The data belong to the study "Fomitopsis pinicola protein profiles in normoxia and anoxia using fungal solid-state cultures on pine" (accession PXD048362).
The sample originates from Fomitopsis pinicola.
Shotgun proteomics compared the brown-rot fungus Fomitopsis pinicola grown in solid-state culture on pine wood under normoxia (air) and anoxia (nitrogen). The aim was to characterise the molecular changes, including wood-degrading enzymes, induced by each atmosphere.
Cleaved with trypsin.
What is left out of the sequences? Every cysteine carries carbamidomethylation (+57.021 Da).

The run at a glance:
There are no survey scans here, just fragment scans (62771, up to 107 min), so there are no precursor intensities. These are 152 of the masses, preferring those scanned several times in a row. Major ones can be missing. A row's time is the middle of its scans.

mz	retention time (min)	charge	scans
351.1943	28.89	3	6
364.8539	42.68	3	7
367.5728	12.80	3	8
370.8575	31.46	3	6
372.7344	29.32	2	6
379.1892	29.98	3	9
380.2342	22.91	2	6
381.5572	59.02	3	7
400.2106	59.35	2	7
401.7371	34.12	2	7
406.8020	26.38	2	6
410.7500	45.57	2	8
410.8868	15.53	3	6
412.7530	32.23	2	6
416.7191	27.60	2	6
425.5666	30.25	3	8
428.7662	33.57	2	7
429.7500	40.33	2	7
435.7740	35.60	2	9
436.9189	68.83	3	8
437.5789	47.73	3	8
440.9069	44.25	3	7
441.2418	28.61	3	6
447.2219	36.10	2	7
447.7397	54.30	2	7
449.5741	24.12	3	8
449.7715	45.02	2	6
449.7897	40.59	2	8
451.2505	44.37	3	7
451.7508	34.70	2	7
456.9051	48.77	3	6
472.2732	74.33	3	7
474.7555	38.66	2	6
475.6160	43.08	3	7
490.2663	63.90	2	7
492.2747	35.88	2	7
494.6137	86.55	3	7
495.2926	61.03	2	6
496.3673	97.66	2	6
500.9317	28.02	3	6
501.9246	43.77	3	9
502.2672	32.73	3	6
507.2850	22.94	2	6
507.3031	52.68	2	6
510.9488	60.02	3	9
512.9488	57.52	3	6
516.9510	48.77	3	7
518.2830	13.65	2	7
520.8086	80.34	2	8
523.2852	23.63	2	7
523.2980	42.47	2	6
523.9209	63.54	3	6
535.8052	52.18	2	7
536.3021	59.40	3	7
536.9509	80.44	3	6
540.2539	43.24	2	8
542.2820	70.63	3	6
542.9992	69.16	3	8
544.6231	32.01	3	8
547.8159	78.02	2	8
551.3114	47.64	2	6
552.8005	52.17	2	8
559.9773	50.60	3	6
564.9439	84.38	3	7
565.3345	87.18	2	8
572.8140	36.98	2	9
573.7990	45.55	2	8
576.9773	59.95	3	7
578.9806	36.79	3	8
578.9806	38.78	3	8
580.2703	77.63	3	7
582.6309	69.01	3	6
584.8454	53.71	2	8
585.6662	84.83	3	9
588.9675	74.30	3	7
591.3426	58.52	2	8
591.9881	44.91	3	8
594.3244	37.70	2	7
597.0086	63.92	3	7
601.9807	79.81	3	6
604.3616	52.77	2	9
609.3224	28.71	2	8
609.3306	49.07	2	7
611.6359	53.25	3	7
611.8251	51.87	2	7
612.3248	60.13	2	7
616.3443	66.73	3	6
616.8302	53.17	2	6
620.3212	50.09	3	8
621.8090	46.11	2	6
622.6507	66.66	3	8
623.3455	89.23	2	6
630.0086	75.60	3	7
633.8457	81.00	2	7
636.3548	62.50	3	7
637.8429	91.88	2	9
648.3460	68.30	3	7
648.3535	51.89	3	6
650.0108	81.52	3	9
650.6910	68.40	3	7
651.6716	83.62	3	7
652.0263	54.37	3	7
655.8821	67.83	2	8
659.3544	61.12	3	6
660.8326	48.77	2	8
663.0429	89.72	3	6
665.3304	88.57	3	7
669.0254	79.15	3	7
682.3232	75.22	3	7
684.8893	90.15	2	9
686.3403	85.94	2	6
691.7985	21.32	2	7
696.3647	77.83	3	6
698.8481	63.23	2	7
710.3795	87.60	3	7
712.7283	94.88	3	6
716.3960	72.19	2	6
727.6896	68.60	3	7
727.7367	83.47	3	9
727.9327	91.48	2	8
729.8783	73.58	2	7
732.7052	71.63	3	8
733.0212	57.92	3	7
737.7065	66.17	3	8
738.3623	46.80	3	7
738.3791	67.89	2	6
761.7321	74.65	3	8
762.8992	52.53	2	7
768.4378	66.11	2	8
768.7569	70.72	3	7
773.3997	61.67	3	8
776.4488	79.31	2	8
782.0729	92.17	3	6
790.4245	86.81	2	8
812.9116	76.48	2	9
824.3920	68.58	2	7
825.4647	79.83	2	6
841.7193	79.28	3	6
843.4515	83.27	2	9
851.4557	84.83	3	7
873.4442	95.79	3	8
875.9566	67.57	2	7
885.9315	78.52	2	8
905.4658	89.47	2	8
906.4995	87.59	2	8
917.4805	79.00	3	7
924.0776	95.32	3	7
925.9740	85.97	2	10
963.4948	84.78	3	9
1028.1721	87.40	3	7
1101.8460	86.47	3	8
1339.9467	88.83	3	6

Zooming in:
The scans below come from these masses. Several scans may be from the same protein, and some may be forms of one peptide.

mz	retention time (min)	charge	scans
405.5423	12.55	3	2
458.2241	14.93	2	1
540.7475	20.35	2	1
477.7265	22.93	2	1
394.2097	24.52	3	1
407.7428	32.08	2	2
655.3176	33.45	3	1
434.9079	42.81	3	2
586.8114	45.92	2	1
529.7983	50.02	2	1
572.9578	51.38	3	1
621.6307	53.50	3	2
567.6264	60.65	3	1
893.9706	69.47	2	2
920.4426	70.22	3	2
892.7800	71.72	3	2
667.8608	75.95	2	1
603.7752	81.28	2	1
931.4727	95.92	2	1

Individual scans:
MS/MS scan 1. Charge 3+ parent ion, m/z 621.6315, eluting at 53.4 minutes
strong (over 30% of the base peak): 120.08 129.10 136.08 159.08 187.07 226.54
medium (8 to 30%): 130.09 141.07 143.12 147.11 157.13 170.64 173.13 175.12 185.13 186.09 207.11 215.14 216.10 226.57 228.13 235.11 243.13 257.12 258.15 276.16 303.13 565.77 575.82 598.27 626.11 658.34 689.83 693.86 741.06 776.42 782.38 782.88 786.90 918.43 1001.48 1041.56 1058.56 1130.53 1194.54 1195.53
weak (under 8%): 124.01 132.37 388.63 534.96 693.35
Candidates, best first:
- DALNAALEEEM(ox)LRDEK, probable
Explained peaks:
m/z 129.10: y1-18
m/z 159.08: a2
m/z 187.07: b2
m/z 689.83: y11^2
m/z 782.88: y13^2 iso1
m/z 147.11: y1
m/z 1195.53: y9 iso1
m/z 782.38: y13^2
m/z 276.16: y2
m/z 1194.54: y9
m/z 258.15: y2-18
m/z 918.43: y7-18
m/z 130.09: y1-17

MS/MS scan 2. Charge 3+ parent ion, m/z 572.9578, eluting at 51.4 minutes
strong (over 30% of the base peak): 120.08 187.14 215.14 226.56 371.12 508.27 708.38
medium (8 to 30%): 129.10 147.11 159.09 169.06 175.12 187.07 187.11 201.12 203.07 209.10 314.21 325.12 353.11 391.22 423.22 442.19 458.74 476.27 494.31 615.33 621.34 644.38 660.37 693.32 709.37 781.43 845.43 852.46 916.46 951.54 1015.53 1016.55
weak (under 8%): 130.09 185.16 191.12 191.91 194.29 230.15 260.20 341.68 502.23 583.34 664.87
Candidates, best first:
- EGSDVTIVAHSLM(ox)VSR, confident
Explained peaks:
m/z 371.12: b4-18
m/z 708.38: y6
m/z 508.27: y9^2
m/z 615.33: y11^2
m/z 916.46: y8
m/z 458.74: y8^2
m/z 845.43: y7
m/z 423.22: y7^2
m/z 781.43: y7-64
m/z 852.46: y8-64
m/z 169.06: b2-18
m/z 175.12: y1
m/z 187.07: b2
m/z 391.22: y7-64^2
m/z 314.21: internal VTI
m/z 1015.53: y9
m/z 951.54: y9-64
m/z 621.34: y5
m/z 664.87: y12^2
m/z 583.34: y11-64^2

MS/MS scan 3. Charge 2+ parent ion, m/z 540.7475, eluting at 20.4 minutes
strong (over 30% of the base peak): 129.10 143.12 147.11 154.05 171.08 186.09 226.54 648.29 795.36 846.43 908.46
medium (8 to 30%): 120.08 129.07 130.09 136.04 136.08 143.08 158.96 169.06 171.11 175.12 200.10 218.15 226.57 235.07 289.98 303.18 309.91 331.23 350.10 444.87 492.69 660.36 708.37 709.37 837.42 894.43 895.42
Candidates, best first:
- SM(ox)DAAEELAK, confident
Explained peaks:
m/z 846.43: y8
m/z 129.10: y1-18
m/z 147.11: y1
m/z 171.08: b2-64
m/z 130.09: y1-17
m/z 660.36: y6
m/z 331.23: y3
m/z 350.10: b3
m/z 235.07: b2
m/z 218.15: y2

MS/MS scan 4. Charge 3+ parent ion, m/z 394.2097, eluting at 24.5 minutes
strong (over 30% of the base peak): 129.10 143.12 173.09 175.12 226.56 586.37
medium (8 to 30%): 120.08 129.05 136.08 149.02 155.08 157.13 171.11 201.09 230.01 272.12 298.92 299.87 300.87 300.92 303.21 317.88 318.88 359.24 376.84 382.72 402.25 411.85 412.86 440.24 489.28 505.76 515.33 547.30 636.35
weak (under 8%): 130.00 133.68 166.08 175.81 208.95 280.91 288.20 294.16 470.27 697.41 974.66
Candidates, best first:
- GLMDKFGEKR, confident
Explained peaks:
m/z 143.12: a2
m/z 175.12: y1
m/z 636.35: y5
m/z 489.28: y4
m/z 505.76: y8^2
m/z 440.24: y7^2
m/z 120.08: immonium F
m/z 382.72: y6^2
m/z 303.21: y2
m/z 171.11: b2

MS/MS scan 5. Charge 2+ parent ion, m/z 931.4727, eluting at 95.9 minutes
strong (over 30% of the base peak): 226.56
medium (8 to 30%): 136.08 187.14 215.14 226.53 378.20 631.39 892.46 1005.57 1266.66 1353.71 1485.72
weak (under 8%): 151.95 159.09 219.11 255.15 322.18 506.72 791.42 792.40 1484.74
Candidates, best first:
- TLYMSGGFLTCPIVFR, confident
Explained peaks:
m/z 136.08: immonium Y
m/z 1266.66: y11
m/z 1353.71: y12
m/z 215.14: b2
m/z 187.14: a2
m/z 892.46: y7
m/z 378.20: b3
m/z 1005.57: y8
m/z 631.39: y5
m/z 1484.74: y13
m/z 791.42: y6
m/z 322.18: y2

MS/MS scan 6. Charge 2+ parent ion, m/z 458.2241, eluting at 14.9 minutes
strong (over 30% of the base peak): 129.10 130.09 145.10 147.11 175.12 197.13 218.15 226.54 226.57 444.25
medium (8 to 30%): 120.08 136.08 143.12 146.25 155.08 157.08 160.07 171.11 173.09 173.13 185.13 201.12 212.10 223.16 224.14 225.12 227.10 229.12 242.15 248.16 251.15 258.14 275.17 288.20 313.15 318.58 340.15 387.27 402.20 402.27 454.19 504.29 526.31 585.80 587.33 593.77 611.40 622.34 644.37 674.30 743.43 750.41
Candidates, best first:
- QLDDPEAK, likely
Explained peaks:
m/z 129.10: y1-18
m/z 218.15: y2
m/z 444.25: y4
m/z 147.11: y1
m/z 130.09: y1-17
m/z 454.19: b4-18
m/z 242.15: b2
m/z 225.12: b2-17
m/z 674.30: y6
m/z 201.12: y2-17
m/z 224.14: b2-18
m/z 340.15: b3-17

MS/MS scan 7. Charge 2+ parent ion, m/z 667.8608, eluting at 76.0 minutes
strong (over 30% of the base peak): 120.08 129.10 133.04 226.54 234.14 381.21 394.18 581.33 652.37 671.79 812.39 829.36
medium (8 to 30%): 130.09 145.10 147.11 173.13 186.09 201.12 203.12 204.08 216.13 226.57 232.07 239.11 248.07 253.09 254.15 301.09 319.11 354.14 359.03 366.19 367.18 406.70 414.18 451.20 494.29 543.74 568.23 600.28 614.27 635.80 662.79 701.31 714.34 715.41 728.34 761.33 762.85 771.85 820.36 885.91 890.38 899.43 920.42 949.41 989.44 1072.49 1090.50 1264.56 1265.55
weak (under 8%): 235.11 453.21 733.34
Candidates, best first:
- MVEFLSGVVPTR, possible
Explained peaks:
m/z 120.08: immonium F
m/z 203.12: a2
m/z 715.41: y7

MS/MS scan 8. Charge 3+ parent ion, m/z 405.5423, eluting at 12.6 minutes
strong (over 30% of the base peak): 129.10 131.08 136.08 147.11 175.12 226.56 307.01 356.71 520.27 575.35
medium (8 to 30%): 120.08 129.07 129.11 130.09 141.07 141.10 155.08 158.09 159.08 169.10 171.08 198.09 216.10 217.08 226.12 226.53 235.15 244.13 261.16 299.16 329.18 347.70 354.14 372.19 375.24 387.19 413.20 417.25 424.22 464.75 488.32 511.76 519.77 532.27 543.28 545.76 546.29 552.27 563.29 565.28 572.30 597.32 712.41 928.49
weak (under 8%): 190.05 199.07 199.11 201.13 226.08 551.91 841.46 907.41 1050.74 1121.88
Candidates, best first:
- ASQSEHSLTVR, confident
Explained peaks:
m/z 175.12: y1
m/z 575.35: y5
m/z 520.27: y9-17^2
m/z 356.71: y6^2
m/z 131.08: a2
m/z 712.41: y6
m/z 159.08: b2
m/z 375.24: y3
m/z 519.77: y9-18^2
m/z 464.75: y8^2
m/z 928.49: y8
m/z 572.30: y10^2
m/z 488.32: y4
m/z 129.11: immonium R
m/z 141.07: b2-18
m/z 158.09: y1-17
m/z 354.14: internal SEH
m/z 347.70: y6-18^2
m/z 563.29: y10-18^2
m/z 841.46: y7

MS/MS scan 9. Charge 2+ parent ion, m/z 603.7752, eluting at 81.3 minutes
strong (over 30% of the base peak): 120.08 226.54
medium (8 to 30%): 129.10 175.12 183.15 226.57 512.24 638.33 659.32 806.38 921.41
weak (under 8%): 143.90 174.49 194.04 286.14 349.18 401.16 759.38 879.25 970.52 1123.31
Candidates, best first:
- DGLDFFYSSR, confident
Explained peaks:
m/z 120.08: immonium F
m/z 921.41: y7
m/z 659.32: y5
m/z 806.38: y6
m/z 175.12: y1
m/z 512.24: y4
m/z 286.14: b3
m/z 401.16: b4
m/z 349.18: y3

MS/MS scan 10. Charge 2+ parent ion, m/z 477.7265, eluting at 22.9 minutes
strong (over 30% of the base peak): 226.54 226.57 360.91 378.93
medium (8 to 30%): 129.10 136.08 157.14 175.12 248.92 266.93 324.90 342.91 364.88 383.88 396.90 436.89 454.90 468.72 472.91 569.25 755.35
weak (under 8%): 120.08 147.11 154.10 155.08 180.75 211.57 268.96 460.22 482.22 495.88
Candidates, best first:
- QASVSFCR, probable
Explained peaks:
m/z 569.25: y4
m/z 755.35: y6
m/z 175.12: y1
m/z 468.72: precursor-18^2
m/z 120.08: immonium F
m/z 482.22: y3

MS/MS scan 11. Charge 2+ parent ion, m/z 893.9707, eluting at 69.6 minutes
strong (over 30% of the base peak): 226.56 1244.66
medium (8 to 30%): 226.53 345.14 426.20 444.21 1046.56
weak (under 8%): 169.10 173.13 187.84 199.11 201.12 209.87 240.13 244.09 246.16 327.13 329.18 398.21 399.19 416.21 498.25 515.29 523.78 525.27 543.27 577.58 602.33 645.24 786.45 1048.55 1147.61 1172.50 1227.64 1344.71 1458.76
Candidates, best first:
- VTGADVPTPYAINLEAR, confident
Explained peaks:
m/z 1244.66: y11
m/z 1046.56: y9
m/z 444.21: b5
m/z 345.14: internal TGAD
m/z 426.20: b5-18
m/z 244.09: internal GAD
m/z 523.78: y9^2
m/z 515.29: a6
m/z 240.13: b3-18
m/z 416.21: a5
m/z 1227.64: y11-17
m/z 199.11: internal PT
m/z 1458.76: y13
m/z 246.16: y2
m/z 543.27: b6
m/z 525.27: b6-18
m/z 786.45: y7
m/z 201.12: b2
m/z 329.18: b4
m/z 173.13: a2
m/z 1147.61: y10

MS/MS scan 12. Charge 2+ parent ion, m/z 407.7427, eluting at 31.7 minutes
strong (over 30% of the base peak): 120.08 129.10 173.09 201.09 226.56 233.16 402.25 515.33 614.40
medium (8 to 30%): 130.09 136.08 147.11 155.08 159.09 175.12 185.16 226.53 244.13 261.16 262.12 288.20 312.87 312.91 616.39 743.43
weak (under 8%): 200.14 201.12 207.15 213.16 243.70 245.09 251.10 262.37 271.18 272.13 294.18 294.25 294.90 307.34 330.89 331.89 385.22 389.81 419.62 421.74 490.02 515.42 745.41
Candidates, best first:
- AEVINLR, confident
Explained peaks:
m/z 614.40: y5
m/z 515.33: y4
m/z 173.09: a2
m/z 201.09: b2
m/z 402.25: y3
m/z 175.12: y1
m/z 288.20: y2
m/z 271.18: y2-17
m/z 385.22: y3-17

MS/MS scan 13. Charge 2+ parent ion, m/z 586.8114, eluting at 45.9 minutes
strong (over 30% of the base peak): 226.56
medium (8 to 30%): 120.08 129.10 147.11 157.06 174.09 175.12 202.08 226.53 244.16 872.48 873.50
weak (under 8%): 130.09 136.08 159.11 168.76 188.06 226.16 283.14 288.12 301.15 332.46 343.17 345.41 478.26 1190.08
Candidates, best first:
- NSVDITEGIPK, probable
Explained peaks:
m/z 244.16: y2
m/z 872.48: y8
m/z 202.08: b2
m/z 129.10: y1-18
m/z 174.09: a2
m/z 147.11: y1
m/z 288.12: internal TEG
m/z 301.15: b3
m/z 283.14: b3-18
m/z 130.09: y1-17
m/z 226.16: y2-18

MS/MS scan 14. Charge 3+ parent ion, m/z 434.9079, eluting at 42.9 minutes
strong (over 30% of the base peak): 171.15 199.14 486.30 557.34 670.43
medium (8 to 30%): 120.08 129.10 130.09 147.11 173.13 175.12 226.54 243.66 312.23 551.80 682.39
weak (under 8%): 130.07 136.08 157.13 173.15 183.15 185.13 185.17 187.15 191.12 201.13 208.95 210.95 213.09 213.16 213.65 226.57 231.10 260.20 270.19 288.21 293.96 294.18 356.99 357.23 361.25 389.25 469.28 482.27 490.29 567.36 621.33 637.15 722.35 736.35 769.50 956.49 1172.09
Candidates, best first:
- SIRPLDMETIK, confident
Explained peaks:
m/z 173.13: a2
m/z 147.11: y1
m/z 682.39: b6
m/z 129.10: y1-18
m/z 130.09: y1-17
m/z 551.80: y9^2
m/z 357.23: b3
m/z 201.13: b2
m/z 490.29: y4
m/z 361.25: y3
m/z 260.20: y2
m/z 736.35: y6
m/z 567.36: b5
m/z 621.33: y5
Probable co-eluting peptide: VVLAPLTR, 2+, precursor 434.78. Ions: y1 175.12, b2 199.14, b3 312.23, y3 389.25, y4 486.30, y5 557.34, y6 670.43, y7 769.50

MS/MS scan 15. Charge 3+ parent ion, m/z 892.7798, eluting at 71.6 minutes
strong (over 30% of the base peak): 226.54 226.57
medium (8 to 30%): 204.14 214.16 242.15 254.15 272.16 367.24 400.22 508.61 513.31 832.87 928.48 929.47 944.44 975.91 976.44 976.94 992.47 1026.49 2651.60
Candidates, best first: no peptide assigned

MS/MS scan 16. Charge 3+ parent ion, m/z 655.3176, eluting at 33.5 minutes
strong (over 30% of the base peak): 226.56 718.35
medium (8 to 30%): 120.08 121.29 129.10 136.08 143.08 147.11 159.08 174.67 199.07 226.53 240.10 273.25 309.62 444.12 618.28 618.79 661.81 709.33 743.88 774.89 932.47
Candidates, best first:
- ASEQLLSSDTHTNTANFK, probable
Explained peaks:
m/z 718.35: y13^2
m/z 661.81: y12^2
m/z 159.08: b2
m/z 618.28: y11^2
m/z 932.47: y8
m/z 147.11: y1
m/z 129.10: y1-18
m/z 774.89: y14^2
m/z 709.33: y13-18^2
m/z 120.08: immonium F

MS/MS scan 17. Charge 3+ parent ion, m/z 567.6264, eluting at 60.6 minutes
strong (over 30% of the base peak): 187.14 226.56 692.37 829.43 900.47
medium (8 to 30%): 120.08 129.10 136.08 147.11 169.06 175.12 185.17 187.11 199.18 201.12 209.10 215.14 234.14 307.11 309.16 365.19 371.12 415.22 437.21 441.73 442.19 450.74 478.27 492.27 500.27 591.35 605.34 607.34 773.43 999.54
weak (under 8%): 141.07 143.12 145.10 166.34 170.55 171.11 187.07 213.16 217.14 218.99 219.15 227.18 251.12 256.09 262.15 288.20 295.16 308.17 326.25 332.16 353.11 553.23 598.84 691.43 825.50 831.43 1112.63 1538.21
Relative to scan 2, the neutral mass is about 15.99 Da lighter. The peaks in common include that scan's b2 and y1. Moved by the same mass, divided by the ion's charge: that scan's y5 to 605.34, y6 to 692.37, y7 to 829.43, y7^2 to 415.22, y8 to 900.47.
Candidates, best first:
- EGSDVTIVAHSLMVSR, confident
Explained peaks:
m/z 900.47: y8
m/z 692.37: y6
m/z 829.43: y7
m/z 371.12: b4-18
m/z 999.54: y9
m/z 500.27: y9^2
m/z 607.34: y11^2
m/z 415.22: y7^2
m/z 450.74: y8^2
m/z 169.06: b2-18
m/z 175.12: y1
m/z 492.27: y4
m/z 441.73: y8-18^2
m/z 605.34: y5
m/z 256.09: b3-18
m/z 1112.63: y10
m/z 262.15: y2
m/z 187.07: b2
Probable co-eluting peptide: AVHEPM(ox)TDLVILMSK, 3+, precursor 567.30. Ions: y1 147.11, b2 171.11, y2 234.14, b3 308.17, y3 365.19, b4 437.21, y4 478.27, y5 591.35

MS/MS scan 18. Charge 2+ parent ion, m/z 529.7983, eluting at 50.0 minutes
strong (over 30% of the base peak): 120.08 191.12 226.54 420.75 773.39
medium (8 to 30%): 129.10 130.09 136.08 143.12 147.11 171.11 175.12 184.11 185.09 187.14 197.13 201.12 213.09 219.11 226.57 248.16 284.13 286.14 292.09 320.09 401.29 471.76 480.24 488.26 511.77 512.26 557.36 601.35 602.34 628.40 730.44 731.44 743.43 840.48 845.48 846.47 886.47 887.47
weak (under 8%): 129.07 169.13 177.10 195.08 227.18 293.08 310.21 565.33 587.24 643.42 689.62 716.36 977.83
Candidates, best first:
- AFPDAPVITK, confident
Explained peaks:
m/z 120.08: immonium F
m/z 191.12: a2
m/z 420.75: y8^2
m/z 628.40: y6
m/z 743.43: y7
m/z 840.48: y8
m/z 129.10: y1-18
m/z 147.11: y1
m/z 480.24: internal PDAPV
m/z 284.13: internal PDA
m/z 248.16: y2
m/z 557.36: y5
m/z 219.11: b2
m/z 130.09: y1-17
m/z 310.21: internal PVI

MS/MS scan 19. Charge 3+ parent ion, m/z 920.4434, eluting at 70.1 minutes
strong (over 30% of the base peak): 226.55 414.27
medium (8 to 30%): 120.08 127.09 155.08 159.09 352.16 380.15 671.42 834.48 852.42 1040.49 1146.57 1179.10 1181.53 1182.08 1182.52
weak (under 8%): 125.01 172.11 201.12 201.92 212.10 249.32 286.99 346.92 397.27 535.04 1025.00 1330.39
Candidates, best first:
- GPNGAASGVGAQHSQDYAAWYGSIPGLK, probable
Explained peaks:
m/z 414.27: y4
m/z 127.09: a2
m/z 1146.57: y22^2
m/z 834.48: y8
m/z 380.15: b5-17
m/z 1182.08: y23^2
m/z 155.08: b2
m/z 159.09: immonium W
m/z 671.42: y7
m/z 1025.00: y19^2

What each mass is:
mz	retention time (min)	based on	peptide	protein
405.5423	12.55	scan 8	ASQSEHSLTVR	Pyruvate dehydrogenase E1 component subunit beta (S8EHS1)
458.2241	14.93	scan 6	QLDDPEAK (uncertain)	Nuclear segregation protein Bfr1 (S8DRR0), if the peptide is right
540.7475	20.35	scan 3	SM(ox)DAAEELAK	Pyruvate dehydrogenase E1 component subunit beta (S8EHS1)
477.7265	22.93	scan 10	QASVSFCR	60S ribosomal export protein NMD3 (S8DU21)
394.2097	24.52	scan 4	GLMDKFGEKR	Pyruvate dehydrogenase E1 component subunit beta (S8EHS1)
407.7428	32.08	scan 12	AEVINLR	Pyruvate dehydrogenase E1 component subunit beta (S8EHS1)
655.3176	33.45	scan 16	ASEQLLSSDTHTNTANFK	60S ribosomal export protein NMD3 (S8DU21)
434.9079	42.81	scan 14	SIRPLDMETIK	Pyruvate dehydrogenase E1 component subunit beta (S8EHS1)
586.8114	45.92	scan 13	NSVDITEGIPK	60S ribosomal export protein NMD3 (S8DU21)
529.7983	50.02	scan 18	AFPDAPVITK	Pyruvate dehydrogenase E1 component subunit beta (S8EHS1)
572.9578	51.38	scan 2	EGSDVTIVAHSLM(ox)VSR	Pyruvate dehydrogenase E1 component subunit beta (S8EHS1)
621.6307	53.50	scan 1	DALNAALEEEM(ox)LRDEK	Pyruvate dehydrogenase E1 component subunit beta (S8EHS1)
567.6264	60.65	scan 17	EGSDVTIVAHSLMVSR	Pyruvate dehydrogenase E1 component subunit beta (S8EHS1)
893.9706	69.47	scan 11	VTGADVPTPYAINLEAR	Pyruvate dehydrogenase E1 component subunit beta (S8EHS1)
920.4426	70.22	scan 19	GPNGAASGVGAQHSQDYAAWYGSIPGLK	Pyruvate dehydrogenase E1 component subunit beta (S8EHS1)
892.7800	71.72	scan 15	no label	-
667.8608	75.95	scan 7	MVEFLSGVVPTR (uncertain)	60S ribosomal export protein NMD3 (S8DU21), if the peptide is right
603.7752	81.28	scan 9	DGLDFFYSSR	60S ribosomal export protein NMD3 (S8DU21)
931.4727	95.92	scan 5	TLYMSGGFLTCPIVFR	Pyruvate dehydrogenase E1 component subunit beta (S8EHS1)

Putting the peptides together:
- Scans 1, 2, 3, 4, 5, 8, 11, 12, 14, 17, 18 and 19: 11 peptides of Pyruvate dehydrogenase E1 component subunit beta (FOMPIDRAFT_1046783, S8EHS1, Fomitopsis schrenkii). These scans cover residues 35-61, 81-90, 139-182, 242-267, 272-289 and 334-360 of its 370 residues.
- Scans 9, 10, 13 and 16: 4 peptides of 60S ribosomal export protein NMD3 (FOMPIDRAFT_1038246, S8DU21, Fomitopsis schrenkii). These scans cover residues 35-53, 189-198 and 218-235 of its 553 residues. Scan 7 may belong here too.